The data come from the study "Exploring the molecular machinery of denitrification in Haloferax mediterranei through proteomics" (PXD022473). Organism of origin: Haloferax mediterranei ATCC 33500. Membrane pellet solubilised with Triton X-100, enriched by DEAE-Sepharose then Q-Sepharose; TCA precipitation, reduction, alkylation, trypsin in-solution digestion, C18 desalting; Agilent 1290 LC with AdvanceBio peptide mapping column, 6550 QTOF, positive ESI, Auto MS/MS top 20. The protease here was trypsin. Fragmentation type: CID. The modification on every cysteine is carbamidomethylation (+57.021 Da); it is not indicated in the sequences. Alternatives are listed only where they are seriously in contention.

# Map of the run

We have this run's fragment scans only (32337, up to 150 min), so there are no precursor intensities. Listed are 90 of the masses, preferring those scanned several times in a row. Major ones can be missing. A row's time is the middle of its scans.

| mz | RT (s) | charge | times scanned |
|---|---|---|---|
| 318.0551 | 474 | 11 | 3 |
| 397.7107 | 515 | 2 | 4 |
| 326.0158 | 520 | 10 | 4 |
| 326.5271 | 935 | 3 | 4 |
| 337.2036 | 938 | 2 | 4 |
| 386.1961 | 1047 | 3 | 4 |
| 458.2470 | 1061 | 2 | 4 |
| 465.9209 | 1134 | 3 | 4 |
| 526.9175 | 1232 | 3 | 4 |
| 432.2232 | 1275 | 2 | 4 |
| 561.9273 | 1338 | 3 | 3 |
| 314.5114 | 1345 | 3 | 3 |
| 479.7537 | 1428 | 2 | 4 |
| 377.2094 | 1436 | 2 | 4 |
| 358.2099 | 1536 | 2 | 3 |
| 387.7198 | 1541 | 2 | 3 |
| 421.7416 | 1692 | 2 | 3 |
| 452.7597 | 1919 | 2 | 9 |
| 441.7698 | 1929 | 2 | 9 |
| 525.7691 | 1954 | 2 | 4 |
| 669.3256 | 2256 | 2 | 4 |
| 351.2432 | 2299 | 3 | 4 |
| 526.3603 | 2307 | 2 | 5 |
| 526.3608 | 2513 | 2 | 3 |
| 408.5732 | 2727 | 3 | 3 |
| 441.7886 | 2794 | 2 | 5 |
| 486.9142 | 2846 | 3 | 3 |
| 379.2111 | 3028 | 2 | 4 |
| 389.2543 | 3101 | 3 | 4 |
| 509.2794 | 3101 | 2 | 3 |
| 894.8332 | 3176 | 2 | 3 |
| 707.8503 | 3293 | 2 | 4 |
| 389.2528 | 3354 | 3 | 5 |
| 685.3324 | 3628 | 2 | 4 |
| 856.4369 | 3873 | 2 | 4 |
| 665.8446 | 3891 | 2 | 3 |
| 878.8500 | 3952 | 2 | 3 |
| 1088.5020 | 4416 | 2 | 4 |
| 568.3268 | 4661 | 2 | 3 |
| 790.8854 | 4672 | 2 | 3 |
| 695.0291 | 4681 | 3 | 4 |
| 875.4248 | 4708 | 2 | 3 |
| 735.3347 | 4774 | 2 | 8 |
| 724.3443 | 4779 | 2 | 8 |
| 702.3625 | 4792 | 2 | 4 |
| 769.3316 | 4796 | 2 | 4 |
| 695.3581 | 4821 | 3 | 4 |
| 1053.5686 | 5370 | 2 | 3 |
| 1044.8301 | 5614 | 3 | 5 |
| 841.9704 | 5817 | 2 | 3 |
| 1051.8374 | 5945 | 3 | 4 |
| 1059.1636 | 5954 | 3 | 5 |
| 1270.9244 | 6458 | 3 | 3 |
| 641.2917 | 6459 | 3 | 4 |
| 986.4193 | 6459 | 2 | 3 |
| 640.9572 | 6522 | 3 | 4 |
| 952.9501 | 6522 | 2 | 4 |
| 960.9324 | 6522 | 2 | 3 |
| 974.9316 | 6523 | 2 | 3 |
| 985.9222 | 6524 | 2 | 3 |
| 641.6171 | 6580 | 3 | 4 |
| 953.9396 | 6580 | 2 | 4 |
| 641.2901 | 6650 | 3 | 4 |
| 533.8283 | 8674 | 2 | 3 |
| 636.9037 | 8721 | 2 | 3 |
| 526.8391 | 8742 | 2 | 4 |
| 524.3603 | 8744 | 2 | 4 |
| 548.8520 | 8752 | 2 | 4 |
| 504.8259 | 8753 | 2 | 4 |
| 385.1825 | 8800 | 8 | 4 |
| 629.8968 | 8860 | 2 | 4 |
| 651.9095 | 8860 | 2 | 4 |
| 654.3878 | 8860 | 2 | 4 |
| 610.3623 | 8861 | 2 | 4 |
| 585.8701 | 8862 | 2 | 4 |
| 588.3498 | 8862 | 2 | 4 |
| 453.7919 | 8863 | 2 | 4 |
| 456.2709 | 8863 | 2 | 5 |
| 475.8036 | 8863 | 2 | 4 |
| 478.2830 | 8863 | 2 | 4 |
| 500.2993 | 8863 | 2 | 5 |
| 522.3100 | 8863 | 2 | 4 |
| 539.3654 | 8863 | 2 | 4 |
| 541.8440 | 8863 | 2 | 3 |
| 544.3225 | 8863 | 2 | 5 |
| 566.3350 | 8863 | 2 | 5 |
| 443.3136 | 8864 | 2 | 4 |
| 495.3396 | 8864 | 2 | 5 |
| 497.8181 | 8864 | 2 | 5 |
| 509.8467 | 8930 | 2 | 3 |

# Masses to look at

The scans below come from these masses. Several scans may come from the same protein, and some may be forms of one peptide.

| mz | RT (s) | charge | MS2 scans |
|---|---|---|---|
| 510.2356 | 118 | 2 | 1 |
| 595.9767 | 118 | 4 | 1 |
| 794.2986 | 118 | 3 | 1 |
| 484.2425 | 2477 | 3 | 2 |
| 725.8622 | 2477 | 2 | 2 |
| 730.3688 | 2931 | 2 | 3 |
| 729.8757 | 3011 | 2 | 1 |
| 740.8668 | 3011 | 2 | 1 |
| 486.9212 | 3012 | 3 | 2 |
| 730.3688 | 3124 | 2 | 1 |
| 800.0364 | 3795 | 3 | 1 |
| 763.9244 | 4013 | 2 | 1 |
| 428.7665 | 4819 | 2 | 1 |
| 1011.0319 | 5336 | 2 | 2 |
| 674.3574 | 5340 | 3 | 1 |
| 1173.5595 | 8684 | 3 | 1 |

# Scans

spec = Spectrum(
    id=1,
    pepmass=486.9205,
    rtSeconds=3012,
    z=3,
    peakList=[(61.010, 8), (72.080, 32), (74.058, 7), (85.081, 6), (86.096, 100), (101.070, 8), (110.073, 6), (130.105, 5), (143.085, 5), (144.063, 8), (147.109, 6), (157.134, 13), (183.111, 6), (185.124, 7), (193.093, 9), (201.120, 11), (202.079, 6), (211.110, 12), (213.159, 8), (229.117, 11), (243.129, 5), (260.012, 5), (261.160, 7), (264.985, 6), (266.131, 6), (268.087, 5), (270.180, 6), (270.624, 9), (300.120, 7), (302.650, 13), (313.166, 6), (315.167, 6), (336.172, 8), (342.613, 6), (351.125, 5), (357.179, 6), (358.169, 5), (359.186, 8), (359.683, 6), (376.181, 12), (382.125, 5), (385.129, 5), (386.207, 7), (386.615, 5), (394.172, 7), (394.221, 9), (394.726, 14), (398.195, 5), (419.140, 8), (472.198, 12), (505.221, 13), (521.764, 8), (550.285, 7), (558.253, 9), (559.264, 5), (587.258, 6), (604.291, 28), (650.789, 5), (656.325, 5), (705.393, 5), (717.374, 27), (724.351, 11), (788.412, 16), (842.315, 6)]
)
Putative peptide: EVQNSLALVEDNK
P(correct): 0.99
What each peak is: 72.080 -> V immonium; 86.096 -> L/I immonium; 101.070 -> Q immonium; 201.120 -> a2; 211.110 -> b2-H2O; 213.159 -> internal LV; 229.117 -> b2; 302.650 -> y5++; 315.167 -> internal NSL; 357.179 -> b3; 358.169 -> y3-H2O; 376.181 -> y3; 505.221 -> y4; 558.253 -> b5; 604.291 -> y5; 717.374 -> y6; 788.412 -> y7

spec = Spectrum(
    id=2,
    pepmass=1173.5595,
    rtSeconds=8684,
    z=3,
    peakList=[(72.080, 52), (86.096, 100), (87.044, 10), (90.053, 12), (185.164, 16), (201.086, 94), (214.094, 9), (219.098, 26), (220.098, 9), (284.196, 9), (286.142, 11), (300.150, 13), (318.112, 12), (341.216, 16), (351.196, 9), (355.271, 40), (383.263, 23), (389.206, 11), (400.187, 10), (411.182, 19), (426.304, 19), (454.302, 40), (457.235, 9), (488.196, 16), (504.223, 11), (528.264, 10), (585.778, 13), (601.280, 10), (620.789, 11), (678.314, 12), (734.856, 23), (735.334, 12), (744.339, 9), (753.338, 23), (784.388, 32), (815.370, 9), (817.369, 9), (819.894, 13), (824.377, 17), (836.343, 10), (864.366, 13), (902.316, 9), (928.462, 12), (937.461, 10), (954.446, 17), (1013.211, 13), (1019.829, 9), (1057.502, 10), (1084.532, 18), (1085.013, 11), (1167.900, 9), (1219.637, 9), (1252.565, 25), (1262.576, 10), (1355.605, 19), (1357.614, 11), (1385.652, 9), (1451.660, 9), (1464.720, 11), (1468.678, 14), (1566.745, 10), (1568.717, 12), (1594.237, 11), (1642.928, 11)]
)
Putative peptide: LVGIAPDNEEMADIVAETGELVDEALANLDGIEA, carrying a sodium ion in place of a proton (+21.982 Da) at an undetermined site
P(correct): 0.40
Competing matches: something else [0.60]
What each peak is: 72.080 -> V immonium; 86.096 -> L/I immonium; 90.053 -> y1; 185.164 -> a2; 201.086 -> y2-H2O; 219.098 -> y2; 284.196 -> internal IVA; 318.112 -> internal MAD; 341.216 -> internal VGIA; 355.271 -> a4; 383.263 -> b4; 389.206 -> y4; 426.304 -> a5; 454.302 -> b5; 735.334 -> y7-H2O; 753.338 -> y7; 824.377 -> y8; 937.461 -> y9; 1167.900 -> p-NH3+++; 1252.565 -> y12; 1355.605 -> b13; 1451.660 -> b14-NH3; 1464.720 -> y14; 1468.678 -> b14

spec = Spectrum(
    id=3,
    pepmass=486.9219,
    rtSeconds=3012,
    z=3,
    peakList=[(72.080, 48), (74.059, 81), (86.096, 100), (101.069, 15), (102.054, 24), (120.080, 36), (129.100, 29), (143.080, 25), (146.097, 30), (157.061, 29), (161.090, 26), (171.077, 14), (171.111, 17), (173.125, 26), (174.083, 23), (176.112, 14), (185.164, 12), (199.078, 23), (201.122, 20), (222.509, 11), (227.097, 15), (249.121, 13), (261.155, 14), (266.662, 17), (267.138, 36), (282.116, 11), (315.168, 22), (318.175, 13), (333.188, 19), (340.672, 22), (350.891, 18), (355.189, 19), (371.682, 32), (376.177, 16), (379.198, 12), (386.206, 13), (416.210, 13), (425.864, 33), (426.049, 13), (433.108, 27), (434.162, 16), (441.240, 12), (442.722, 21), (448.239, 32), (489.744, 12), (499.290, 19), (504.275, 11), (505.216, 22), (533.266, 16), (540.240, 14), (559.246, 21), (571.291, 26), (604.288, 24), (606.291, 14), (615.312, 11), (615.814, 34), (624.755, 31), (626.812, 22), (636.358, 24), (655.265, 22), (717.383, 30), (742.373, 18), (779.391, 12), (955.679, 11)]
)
Same precursor as scan 1 and at about the same time. Shared peaks include that scan's y3, y4, y5 and y6.
Putative peptide: EVQNSLALVEDNK
P(correct): 0.99
What each peak is: 72.080 -> V immonium; 74.059 -> y1++; 86.096 -> L/I immonium; 101.069 -> Q immonium; 102.054 -> a1; 129.100 -> y1-H2O; 201.122 -> a2; 261.155 -> y2; 376.177 -> y3; 505.216 -> y4; 540.240 -> b5-H2O; 604.288 -> y5; 615.814 -> y11++; 717.383 -> y6; 742.373 -> b7

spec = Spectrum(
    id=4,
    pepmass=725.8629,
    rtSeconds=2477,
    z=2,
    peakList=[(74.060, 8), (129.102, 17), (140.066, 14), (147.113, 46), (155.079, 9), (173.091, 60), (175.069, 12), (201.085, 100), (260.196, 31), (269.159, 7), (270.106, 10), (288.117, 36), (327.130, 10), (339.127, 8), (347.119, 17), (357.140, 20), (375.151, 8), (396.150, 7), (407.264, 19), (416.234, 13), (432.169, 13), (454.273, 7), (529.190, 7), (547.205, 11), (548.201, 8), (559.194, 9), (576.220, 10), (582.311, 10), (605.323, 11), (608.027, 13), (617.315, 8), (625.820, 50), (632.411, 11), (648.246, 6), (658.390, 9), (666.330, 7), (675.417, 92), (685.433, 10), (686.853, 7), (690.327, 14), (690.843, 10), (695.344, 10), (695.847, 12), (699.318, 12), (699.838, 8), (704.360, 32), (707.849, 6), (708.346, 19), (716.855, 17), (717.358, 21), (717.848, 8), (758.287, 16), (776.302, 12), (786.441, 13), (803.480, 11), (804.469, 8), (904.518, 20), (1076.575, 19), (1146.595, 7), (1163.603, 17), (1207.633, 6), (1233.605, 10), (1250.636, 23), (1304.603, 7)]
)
Putative peptide: AESSGDTQPK[Carbamyl]FLK
P(correct): 0.50
Competing matches: something else [0.50]
What each peak is: 74.060 -> T immonium; 129.102 -> y1-H2O; 147.113 -> y1; 173.091 -> a2; 175.069 -> internal SS; 201.085 -> b2; 260.196 -> y2; 269.159 -> internal PK[Carbamyl]; 270.106 -> b3-H2O; 288.117 -> b3; 347.119 -> internal SSGD; 357.140 -> b4-H2O; 375.151 -> b4; 407.264 -> y3; 432.169 -> b5; 529.190 -> b6-H2O; 547.205 -> b6; 582.311 -> y10++; 617.315 -> y11-NH3++; 625.820 -> y11++; 648.246 -> b7; 658.390 -> y5-NH3; 675.417 -> y5; 716.855 -> p-H2O++; 717.358 -> p-NH3++; 758.287 -> b8-H2O; 776.302 -> b8; 786.441 -> y6-NH3; 803.480 -> y6; 904.518 -> y7; 1076.575 -> y9; 1146.595 -> y10-NH3; 1163.603 -> y10; 1233.605 -> y11-NH3; 1250.636 -> y11; 1304.603 -> b12

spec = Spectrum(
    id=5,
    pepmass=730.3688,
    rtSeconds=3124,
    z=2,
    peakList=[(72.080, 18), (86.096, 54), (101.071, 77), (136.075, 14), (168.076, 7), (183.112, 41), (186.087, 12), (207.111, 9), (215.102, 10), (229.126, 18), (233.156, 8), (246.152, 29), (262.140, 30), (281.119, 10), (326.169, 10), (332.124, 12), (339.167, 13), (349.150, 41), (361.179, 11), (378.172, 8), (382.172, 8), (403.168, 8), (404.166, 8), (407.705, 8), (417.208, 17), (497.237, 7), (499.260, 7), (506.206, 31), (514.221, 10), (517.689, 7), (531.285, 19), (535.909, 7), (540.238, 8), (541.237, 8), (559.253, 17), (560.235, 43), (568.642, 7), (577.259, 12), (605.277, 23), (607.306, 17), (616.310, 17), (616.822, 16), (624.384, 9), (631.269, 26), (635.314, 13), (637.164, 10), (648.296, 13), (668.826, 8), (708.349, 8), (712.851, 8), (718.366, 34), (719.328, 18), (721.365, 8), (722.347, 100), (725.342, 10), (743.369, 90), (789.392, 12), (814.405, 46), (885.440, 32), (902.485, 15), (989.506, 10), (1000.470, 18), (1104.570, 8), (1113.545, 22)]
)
Compared with scan 3, this peptide measures about 0.98 Da heavier. Shifted by that mass, divided by the ion's charge: scan 3's y2 to 262.140, y4 to 506.206, y5 to 605.277, y6 to 718.366, y11++ to 616.310.
Putative peptide: EVQNSLALVEDN[Deamidated]K
P(correct): 0.90
What each peak is: 72.080 -> V immonium; 86.096 -> L/I immonium; 101.071 -> Q immonium; 262.140 -> y2; 339.167 -> b3-H2O; 506.206 -> y4; 540.238 -> b5-H2O; 605.277 -> y5; 607.306 -> y11-H2O++; 616.310 -> y11++; 718.366 -> y6; 721.365 -> p-H2O++; 725.342 -> b7-NH3; 789.392 -> y7; 885.440 -> y8-NH3; 902.485 -> y8; 989.506 -> y9

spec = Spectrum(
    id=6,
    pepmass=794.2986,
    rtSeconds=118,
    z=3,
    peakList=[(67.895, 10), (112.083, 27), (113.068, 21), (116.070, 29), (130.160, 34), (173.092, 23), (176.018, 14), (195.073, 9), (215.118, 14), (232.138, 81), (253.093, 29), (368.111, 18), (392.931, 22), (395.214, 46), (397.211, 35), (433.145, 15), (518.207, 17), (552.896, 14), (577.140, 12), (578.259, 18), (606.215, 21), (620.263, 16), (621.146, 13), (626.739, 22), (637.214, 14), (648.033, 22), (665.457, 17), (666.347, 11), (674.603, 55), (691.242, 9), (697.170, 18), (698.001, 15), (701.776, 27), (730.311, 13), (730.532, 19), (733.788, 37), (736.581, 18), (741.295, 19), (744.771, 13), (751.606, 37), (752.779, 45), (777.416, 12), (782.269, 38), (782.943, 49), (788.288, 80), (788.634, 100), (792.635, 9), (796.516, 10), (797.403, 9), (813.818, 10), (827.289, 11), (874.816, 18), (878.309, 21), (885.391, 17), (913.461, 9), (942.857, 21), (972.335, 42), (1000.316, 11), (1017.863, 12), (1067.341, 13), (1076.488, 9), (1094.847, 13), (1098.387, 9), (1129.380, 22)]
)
Putative peptide: [Acetyl]-SDDHHAGDHDHDDHQSGEDGR
P(correct): 0.90
What each peak is: 232.138 -> y2; 620.263 -> y6; 626.739 -> y11++; 691.242 -> b12++; 730.311 -> y7-H2O; 752.779 -> y13++; 788.288 -> p-H2O+++; 788.634 -> p-NH3+++; 885.391 -> y8; 942.857 -> y17++; 1017.863 -> b18++; 1098.387 -> y10-NH3; 1129.380 -> b10

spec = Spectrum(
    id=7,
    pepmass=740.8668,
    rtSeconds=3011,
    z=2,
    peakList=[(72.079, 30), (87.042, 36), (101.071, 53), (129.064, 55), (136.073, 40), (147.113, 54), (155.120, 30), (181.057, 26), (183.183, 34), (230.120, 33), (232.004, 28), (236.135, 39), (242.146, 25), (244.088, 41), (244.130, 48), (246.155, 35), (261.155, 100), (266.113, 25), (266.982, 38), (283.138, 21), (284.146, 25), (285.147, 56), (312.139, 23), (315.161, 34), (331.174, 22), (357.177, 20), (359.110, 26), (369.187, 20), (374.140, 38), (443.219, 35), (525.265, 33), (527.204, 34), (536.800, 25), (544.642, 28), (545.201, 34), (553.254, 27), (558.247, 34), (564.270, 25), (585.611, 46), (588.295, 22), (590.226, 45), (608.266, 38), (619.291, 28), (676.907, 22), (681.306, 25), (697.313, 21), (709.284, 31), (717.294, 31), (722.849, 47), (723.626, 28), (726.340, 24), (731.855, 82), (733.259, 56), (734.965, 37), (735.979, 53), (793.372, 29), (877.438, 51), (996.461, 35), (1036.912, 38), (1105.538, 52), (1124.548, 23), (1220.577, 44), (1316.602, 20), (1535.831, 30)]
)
Relative to scan 1, the neutral mass is about 21.98 Da heavier. The peaks in common include scan 1's b3 and b5. Moved by the same mass: scan 1's y4 to 527.204.
Putative peptide: EVQNSLALVEDNK + a sodium ion in place of a proton (+21.982 Da) (site open)
P(correct): 0.90
What each peak is: 72.079 -> V immonium; 101.071 -> Q immonium; 147.113 -> y1; 244.130 -> y2-NH3; 261.155 -> y2; 357.177 -> b3; 527.204 -> y4; 558.247 -> b5; 608.266 -> y5-H2O; 731.855 -> p-H2O++; 793.372 -> y7-NH3; 1105.538 -> b10; 1124.548 -> y10; 1220.577 -> b11; 1316.602 -> b12-H2O

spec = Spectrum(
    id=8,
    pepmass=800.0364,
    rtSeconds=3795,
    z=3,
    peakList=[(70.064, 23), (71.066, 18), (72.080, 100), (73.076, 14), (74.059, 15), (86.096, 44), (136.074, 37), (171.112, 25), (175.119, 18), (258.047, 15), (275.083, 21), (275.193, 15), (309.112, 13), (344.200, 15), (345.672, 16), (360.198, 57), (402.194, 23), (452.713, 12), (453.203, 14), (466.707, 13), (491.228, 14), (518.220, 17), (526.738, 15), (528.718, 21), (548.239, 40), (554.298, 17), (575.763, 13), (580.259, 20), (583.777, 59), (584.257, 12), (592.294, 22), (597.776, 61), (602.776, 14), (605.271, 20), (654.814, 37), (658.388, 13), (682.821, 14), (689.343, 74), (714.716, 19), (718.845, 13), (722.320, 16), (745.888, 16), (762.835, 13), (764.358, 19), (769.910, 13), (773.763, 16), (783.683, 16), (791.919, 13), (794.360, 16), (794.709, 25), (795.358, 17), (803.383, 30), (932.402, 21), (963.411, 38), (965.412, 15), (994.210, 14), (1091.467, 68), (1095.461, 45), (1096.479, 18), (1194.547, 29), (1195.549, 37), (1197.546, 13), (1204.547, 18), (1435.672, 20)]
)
Putative peptide: VDADRDPYYVLGACNPTMANR
P(correct): 0.99
What each peak is: 70.064 -> P immonium; 72.080 -> V immonium; 74.059 -> T immonium; 86.096 -> L/I immonium; 136.074 -> Y immonium; 171.112 -> internal LG; 175.119 -> y1; 275.083 -> internal CN; 360.198 -> y3; 402.194 -> y7++; 466.707 -> b8++; 548.239 -> b9++; 592.294 -> y5; 597.776 -> b10++; 602.776 -> y11++; 682.821 -> b12++; 689.343 -> y6; 794.360 -> p-NH3+++; 803.383 -> y7; 932.402 -> b8; 963.411 -> y8; 1091.467 -> y10; 1095.461 -> b9; 1194.547 -> b10; 1195.549 -> b10 isotope; 1204.547 -> y11; 1435.672 -> b13

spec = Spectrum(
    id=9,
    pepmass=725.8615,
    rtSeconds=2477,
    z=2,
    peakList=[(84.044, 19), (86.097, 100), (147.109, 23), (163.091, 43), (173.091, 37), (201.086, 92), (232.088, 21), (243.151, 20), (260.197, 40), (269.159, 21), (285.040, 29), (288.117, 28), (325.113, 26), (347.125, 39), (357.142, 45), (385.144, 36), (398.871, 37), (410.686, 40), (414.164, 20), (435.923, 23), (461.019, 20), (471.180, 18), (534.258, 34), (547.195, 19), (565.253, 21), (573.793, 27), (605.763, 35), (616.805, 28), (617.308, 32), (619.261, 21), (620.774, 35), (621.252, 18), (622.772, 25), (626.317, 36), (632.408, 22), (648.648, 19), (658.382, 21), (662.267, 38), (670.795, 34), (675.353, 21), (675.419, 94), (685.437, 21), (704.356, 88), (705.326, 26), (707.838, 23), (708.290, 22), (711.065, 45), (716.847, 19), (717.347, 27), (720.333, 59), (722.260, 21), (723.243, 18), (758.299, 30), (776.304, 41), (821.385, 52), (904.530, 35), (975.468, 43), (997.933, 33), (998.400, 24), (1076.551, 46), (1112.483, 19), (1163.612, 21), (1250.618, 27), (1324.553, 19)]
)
Putative peptide: AESSGDTQPK[Carbamyl]FLK
P(correct): 0.40
Competing matches: something else [0.60]
What each peak is: 84.044 -> E-H2O immonium; 86.097 -> L/I immonium; 173.091 -> a2; 201.086 -> b2; 260.197 -> y2; 288.117 -> b3; 357.142 -> b4-H2O; 414.164 -> b5-H2O; 547.195 -> b6; 573.793 -> y10-NH3++; 616.805 -> y11-H2O++; 617.308 -> y11-NH3++; 658.382 -> y5-NH3; 675.419 -> y5; 716.847 -> p-H2O++; 717.347 -> p-NH3++; 758.299 -> b8-H2O; 776.304 -> b8; 904.530 -> y7; 1163.612 -> y10; 1250.618 -> y11

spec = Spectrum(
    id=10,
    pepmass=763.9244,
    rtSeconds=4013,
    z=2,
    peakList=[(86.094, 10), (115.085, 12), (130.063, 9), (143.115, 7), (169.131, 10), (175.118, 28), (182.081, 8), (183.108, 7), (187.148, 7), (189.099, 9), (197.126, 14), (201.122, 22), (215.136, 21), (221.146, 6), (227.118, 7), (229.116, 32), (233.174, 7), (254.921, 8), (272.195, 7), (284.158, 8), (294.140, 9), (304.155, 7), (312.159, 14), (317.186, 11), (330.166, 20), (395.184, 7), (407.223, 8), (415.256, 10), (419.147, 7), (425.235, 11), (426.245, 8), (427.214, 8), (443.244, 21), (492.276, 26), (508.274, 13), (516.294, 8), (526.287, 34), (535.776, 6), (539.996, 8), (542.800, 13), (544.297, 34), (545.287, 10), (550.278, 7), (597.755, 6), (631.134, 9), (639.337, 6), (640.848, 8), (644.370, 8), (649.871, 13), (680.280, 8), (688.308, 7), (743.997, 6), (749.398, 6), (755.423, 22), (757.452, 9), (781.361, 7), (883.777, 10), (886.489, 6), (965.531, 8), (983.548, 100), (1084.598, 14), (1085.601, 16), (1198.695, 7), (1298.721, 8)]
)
Putative peptide: EVTLTPELTPTVAR
P(correct): 0.99
What each peak is: 86.094 -> L/I immonium; 175.118 -> y1; 197.126 -> internal TL-H2O; 201.122 -> a2; 215.136 -> internal TL; 229.116 -> b2; 312.159 -> b3-H2O; 330.166 -> b3; 415.256 -> a4; 425.235 -> b4-H2O; 443.244 -> b4; 492.276 -> y9++; 526.287 -> b5-H2O; 542.800 -> y10++; 544.297 -> b5; 640.848 -> y12-H2O++; 644.370 -> y6; 649.871 -> y12++; 755.423 -> p-NH3++; 757.452 -> y7; 886.489 -> y8; 965.531 -> y9-H2O; 983.548 -> y9; 1084.598 -> y10; 1085.601 -> y10 isotope; 1298.721 -> y12

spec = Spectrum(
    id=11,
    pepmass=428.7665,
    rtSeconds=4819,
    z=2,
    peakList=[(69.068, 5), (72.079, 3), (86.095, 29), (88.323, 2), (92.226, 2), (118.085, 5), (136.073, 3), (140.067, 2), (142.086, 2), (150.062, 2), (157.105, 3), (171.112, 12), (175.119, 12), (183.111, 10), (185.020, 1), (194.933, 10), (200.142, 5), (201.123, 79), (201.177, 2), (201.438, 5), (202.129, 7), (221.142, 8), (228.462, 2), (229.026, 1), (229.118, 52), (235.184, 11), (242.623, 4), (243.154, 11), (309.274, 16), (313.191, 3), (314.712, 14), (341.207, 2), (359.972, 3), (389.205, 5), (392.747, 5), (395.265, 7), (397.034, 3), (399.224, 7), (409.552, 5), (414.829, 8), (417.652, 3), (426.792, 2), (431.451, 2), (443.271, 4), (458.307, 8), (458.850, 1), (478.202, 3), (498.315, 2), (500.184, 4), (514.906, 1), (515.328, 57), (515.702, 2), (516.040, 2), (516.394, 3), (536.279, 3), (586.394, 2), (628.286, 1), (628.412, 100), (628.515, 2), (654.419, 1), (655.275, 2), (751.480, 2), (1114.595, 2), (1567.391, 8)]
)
Putative peptide: DILGGLLR
P(correct): 0.90
What each peak is: 86.095 -> L/I immonium; 171.112 -> internal LG; 175.119 -> y1; 201.123 -> a2; 221.142 -> y4-NH3++; 229.118 -> b2; 314.712 -> y6++; 399.224 -> b4; 458.307 -> y4; 515.328 -> y5; 628.412 -> y6

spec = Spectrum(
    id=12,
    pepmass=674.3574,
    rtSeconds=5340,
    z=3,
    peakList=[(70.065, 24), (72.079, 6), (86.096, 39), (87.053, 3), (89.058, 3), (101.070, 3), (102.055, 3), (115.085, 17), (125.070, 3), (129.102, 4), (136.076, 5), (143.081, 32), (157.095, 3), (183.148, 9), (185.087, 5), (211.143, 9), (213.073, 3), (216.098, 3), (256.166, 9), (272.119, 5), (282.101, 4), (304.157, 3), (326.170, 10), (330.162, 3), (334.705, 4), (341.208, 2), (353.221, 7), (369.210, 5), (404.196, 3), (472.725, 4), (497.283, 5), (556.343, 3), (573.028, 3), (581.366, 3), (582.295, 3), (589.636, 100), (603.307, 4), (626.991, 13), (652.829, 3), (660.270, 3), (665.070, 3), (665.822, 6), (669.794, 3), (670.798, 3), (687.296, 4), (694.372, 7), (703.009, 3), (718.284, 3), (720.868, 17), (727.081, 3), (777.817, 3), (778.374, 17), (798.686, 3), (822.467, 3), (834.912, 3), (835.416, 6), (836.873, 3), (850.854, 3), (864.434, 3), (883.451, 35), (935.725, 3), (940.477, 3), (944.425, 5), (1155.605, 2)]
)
Putative peptide: [Carbamyl]-VLPIDPSAIKPEDIGEER
P(correct): 0.40
Competing matches: something else [0.60]
What each peak is: 70.065 -> P immonium; 72.079 -> V immonium; 86.096 -> L/I immonium; 102.055 -> E immonium; 115.085 -> a1; 143.081 -> b1; 183.148 -> internal LP-CO; 211.143 -> internal LP; 256.166 -> b2; 304.157 -> y2; 326.170 -> internal PID; 353.221 -> b3; 369.210 -> internal PSAI; 472.725 -> y8++; 603.307 -> y5; 626.991 -> y17+++; 720.868 -> y13++; 778.374 -> y14++; 834.912 -> y15++; 835.416 -> y15++ isotope; 883.451 -> y16++; 944.425 -> y8

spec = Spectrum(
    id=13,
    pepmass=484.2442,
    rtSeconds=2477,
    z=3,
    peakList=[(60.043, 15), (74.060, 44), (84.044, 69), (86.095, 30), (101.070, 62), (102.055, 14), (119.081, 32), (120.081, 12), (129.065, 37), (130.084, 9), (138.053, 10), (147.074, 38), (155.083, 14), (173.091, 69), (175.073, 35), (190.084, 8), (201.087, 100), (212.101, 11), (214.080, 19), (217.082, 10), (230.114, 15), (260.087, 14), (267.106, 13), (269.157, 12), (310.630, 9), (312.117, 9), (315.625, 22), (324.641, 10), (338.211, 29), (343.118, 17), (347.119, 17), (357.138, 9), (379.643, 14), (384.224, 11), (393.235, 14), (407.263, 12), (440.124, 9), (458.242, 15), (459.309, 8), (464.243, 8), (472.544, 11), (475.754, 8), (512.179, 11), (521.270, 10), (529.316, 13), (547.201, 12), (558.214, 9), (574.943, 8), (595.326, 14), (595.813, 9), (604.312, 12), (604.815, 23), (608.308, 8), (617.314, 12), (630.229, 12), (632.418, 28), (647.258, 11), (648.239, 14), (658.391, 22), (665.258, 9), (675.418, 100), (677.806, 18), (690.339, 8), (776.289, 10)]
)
Putative peptide: AESSGDTQPKFLK[Carbamyl]
P(correct): 0.45
Competing matches: AESSGDTQPK[Carbamyl]FLK [0.45]
Positional isomers that this scan does not fully resolve.
What each peak is for the first candidate: 74.060 -> T immonium; 84.044 -> E-H2O immonium; 86.095 -> L/I immonium; 101.070 -> Q immonium; 102.055 -> E immonium; 120.081 -> F immonium; 173.091 -> a2; 201.087 -> b2; 260.087 -> internal SGD; 338.211 -> y5++; 347.119 -> internal SSGD; 357.138 -> b4-H2O; 547.201 -> b6; 617.314 -> y11-NH3++; 630.229 -> b7-H2O; 648.239 -> b7; 658.391 -> y5-NH3; 675.418 -> y5; 690.339 -> y12++

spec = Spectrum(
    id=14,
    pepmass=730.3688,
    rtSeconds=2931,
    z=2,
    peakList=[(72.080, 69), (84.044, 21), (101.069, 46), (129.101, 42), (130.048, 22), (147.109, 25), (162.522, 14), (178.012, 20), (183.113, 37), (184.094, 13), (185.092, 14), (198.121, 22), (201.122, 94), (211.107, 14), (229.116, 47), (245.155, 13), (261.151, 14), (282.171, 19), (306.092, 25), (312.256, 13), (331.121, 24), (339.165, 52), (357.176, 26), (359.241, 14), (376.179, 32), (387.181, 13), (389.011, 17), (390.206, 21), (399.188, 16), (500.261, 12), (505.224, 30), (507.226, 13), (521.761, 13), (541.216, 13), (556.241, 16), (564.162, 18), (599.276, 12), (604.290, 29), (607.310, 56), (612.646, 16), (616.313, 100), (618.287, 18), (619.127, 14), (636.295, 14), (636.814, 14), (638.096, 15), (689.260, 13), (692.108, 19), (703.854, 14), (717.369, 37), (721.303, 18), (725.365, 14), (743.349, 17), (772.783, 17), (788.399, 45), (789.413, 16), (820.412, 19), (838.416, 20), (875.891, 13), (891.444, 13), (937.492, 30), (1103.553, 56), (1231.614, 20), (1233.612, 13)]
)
Compared with scan 3, this peptide measures about 0.98 Da heavier. Recurring here: scan 3's y2, y3, y4, y5 and y6. Moved by the same mass, divided by the ion's charge: scan 3's b7 to 743.349, y11++ to 616.313.
Putative peptide: EVQN[Deamidated]SLALVEDNK
P(correct): 0.98
What each peak is: 72.080 -> V immonium; 84.044 -> E-H2O immonium; 101.069 -> Q immonium; 129.101 -> y1-H2O; 147.109 -> y1; 201.122 -> a2; 211.107 -> b2-H2O; 229.116 -> b2; 261.151 -> y2; 331.121 -> internal QN[Deamidated]S; 339.165 -> b3-H2O; 357.176 -> b3; 376.179 -> y3; 505.224 -> y4; 541.216 -> b5-H2O; 604.290 -> y5; 607.310 -> y11-H2O++; 616.313 -> y11++; 717.369 -> y6; 743.349 -> b7; 788.399 -> y7; 838.416 -> b8-H2O; 937.492 -> b9-H2O; 1103.553 -> y10; 1231.614 -> y11

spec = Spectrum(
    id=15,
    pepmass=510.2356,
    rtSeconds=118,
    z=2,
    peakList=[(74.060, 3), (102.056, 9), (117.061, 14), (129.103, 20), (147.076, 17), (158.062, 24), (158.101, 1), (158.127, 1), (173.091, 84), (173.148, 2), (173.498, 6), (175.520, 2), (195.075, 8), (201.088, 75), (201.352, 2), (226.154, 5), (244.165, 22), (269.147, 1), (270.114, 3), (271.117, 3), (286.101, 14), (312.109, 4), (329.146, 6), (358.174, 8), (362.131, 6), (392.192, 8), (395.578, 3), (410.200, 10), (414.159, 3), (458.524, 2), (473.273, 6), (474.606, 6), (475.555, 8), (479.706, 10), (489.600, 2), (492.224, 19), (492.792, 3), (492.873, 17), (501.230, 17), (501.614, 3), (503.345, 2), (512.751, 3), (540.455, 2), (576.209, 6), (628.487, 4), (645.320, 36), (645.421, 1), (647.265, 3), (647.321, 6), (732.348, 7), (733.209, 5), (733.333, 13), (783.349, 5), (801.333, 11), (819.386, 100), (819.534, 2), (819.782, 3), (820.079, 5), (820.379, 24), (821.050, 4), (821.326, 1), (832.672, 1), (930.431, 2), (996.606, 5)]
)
Putative peptide: AESSGDTQPK
P(correct): 0.98
What each peak is: 74.060 -> T immonium; 102.056 -> E immonium; 129.103 -> y1-H2O; 173.091 -> a2; 201.088 -> b2; 226.154 -> y2-H2O; 244.165 -> y2; 410.200 -> y8++; 414.159 -> b5-H2O; 473.273 -> y4; 501.230 -> p-H2O++; 645.320 -> y6; 732.348 -> y7; 819.386 -> y8; 930.431 -> y9-H2O

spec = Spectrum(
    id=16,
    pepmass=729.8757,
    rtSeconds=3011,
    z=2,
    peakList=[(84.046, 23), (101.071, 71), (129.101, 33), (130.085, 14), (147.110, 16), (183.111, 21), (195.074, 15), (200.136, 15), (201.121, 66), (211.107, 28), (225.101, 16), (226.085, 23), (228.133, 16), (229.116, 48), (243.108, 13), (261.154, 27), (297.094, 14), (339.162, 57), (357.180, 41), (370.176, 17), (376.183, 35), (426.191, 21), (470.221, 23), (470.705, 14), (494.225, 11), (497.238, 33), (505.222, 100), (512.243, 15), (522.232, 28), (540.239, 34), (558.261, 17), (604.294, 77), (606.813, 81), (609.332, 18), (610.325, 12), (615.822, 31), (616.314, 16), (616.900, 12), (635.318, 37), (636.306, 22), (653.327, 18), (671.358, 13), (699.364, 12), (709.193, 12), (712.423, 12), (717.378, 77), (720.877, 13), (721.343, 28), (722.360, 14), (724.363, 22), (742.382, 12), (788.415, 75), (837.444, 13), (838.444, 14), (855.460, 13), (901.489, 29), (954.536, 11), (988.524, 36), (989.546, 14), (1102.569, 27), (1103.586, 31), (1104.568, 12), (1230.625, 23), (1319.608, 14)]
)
Same neutral mass as scan 1, at another charge and at about the same time. Recurring here: that scan's b2, b3, b5, y3, y4, y5, y6 and y7.
Putative peptide: EVQNSLALVEDNK
P(correct): 0.99
What each peak is: 84.046 -> E-H2O immonium; 101.071 -> Q immonium; 129.101 -> y1-H2O; 130.085 -> y1-NH3; 201.121 -> a2; 211.107 -> b2-H2O; 228.133 -> internal VQ; 229.116 -> b2; 243.108 -> internal QN; 261.154 -> y2; 339.162 -> b3-H2O; 357.180 -> b3; 376.183 -> y3; 505.222 -> y4; 540.239 -> b5-H2O; 558.261 -> b5; 604.294 -> y5; 606.813 -> y11-H2O++; 615.822 -> y11++; 653.327 -> b6-H2O; 699.364 -> y6-H2O; 717.378 -> y6; 720.877 -> p-H2O++; 724.363 -> b7-H2O; 742.382 -> b7; 788.415 -> y7; 837.444 -> b8-H2O; 838.444 -> b8-NH3; 855.460 -> b8; 901.489 -> y8; 954.536 -> b9; 988.524 -> y9; 1102.569 -> y10; 1230.625 -> y11

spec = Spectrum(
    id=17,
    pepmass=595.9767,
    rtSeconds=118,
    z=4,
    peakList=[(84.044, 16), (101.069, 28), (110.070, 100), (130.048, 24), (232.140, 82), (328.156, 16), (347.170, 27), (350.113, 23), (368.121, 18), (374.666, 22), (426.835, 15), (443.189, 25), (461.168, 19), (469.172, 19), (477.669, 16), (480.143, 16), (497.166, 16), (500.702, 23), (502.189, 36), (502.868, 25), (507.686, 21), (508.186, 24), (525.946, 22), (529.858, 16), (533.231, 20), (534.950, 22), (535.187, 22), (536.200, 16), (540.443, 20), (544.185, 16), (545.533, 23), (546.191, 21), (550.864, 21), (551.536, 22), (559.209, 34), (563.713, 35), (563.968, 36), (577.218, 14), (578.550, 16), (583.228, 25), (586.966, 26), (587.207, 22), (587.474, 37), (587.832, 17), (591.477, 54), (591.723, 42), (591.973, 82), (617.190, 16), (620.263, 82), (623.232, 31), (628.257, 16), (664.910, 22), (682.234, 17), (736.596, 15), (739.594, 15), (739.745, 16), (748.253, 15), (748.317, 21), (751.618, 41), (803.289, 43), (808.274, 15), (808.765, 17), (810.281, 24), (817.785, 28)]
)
Putative peptide: [Acetyl]-SDDHHAGDHDHDDHQSGEDGR
P(correct): 0.99
What each peak is: 84.044 -> E-H2O immonium; 110.070 -> H immonium; 130.048 -> b1; 232.140 -> y2; 347.170 -> y3; 368.121 -> internal DDH; 374.666 -> y7++; 443.189 -> y8++; 461.168 -> b12+++; 497.166 -> b4; 500.702 -> y9++; 502.189 -> y13+++; 507.686 -> b9++; 508.186 -> b9++ isotope; 533.231 -> y5; 563.713 -> y20++++; 563.968 -> y20++++ isotope; 583.228 -> y16+++; 591.477 -> p-H2O++++; 591.723 -> p-NH3++++; 591.973 -> p-NH3++++ isotope; 620.263 -> y6; 682.234 -> b12-H2O++; 739.745 -> b13-H2O++; 748.317 -> y7; 808.274 -> b14-H2O++

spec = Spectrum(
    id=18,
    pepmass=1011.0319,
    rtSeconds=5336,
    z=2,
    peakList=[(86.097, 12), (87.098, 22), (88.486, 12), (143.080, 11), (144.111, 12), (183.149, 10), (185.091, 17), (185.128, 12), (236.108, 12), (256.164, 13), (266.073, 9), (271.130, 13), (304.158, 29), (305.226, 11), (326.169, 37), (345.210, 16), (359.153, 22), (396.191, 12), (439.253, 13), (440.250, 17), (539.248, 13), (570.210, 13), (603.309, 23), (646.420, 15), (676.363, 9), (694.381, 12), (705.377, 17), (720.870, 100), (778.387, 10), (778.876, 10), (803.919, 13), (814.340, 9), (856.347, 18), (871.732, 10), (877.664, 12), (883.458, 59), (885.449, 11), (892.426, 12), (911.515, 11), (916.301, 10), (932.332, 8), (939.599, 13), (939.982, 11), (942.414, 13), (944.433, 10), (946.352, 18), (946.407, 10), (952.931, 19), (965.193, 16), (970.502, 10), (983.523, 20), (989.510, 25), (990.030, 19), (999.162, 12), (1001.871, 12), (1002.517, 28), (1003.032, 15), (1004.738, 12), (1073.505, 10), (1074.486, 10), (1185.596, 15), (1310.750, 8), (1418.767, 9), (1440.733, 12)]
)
Putative peptide: [Carbamyl]-VLPIDPSAIKPEDIGEER
P(correct): 0.35
Competing matches: something else [0.65]
What each peak is: 86.097 -> L/I immonium; 143.080 -> b1; 256.164 -> b2; 304.158 -> y2; 326.169 -> internal PID; 439.253 -> internal LPID; 603.309 -> y5; 720.870 -> y13++; 778.387 -> y14++; 883.458 -> y16++; 939.982 -> y17++; 944.433 -> y8; 1002.517 -> p-NH3++; 1185.596 -> y10; 1418.767 -> b13; 1440.733 -> y13

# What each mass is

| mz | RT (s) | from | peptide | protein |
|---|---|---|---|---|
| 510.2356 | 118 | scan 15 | AESSGDTQPK | PGF-CTERM sorting domain-containing protein (I3R7D4) |
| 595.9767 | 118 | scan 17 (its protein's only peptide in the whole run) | [Acetyl]-SDDHHAGDHDHDDHQSGEDGR | Uncharacterized protein (M0J5V4) (rests on one peptide) |
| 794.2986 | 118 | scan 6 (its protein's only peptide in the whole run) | [Acetyl]-SDDHHAGDHDHDDHQSGEDGR | Uncharacterized protein (M0J5V4) (rests on one peptide) |
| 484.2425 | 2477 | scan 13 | AESSGDTQPKFLK[Carbamyl] (site uncertain) | PGF-CTERM sorting domain-containing protein (I3R7D4) |
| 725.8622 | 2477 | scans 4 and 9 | AESSGDTQPK[Carbamyl]FLK (only a guess) | PGF-CTERM sorting domain-containing protein (I3R7D4), if the peptide is right |
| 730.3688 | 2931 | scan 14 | EVQN[Deamidated]SLALVEDNK | PGF-CTERM sorting domain-containing protein (I3R7D4) |
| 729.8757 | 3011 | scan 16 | EVQNSLALVEDNK | PGF-CTERM sorting domain-containing protein (I3R7D4) |
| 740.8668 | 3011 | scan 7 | EVQNSLALVEDNK, carrying a sodium ion in place of a proton (+21.982 Da) at an undetermined site | PGF-CTERM sorting domain-containing protein (I3R7D4) |
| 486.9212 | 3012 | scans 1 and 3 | EVQNSLALVEDNK | PGF-CTERM sorting domain-containing protein (I3R7D4) |
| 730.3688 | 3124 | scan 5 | EVQNSLALVEDN[Deamidated]K | PGF-CTERM sorting domain-containing protein (I3R7D4) |
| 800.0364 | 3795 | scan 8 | VDADRDPYYVLGACNPTMANR | DUF302 domain-containing protein (I3R2F7) |
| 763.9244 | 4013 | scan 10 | EVTLTPELTPTVAR | hisS |
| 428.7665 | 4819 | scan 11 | DILGGLLR | hisS |
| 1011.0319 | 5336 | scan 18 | [Carbamyl]-VLPIDPSAIKPEDIGEER (only a guess) | DUF302 domain-containing protein (I3R2F7), if the peptide is right |
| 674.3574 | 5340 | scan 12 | [Carbamyl]-VLPIDPSAIKPEDIGEER (only a guess) | DUF302 domain-containing protein (I3R2F7), if the peptide is right |
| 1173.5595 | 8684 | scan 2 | LVGIAPDNEEMADIVAETGELVDEALANLDGIEA and a sodium ion in place of a proton (+21.982 Da), position not fixed by the fragments (only a guess) | DUF302 domain-containing protein (I3R2F7), if the peptide is right |

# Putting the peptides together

- Scans 1, 3, 5, 7, 13, 14, 15 and 16: 3 peptides of PGF-CTERM sorting domain-containing protein (HFX_2459, I3R7D4). These scans cover residues 713-725 and 774-786 of its 904 residues. Scans 4 and 9 may belong here too.
- Scans 10 and 11: 2 peptides of Histidine--tRNA ligase (hisS, I3R5X3). These scans cover residues 71-84 and 164-171 of its 431 residues.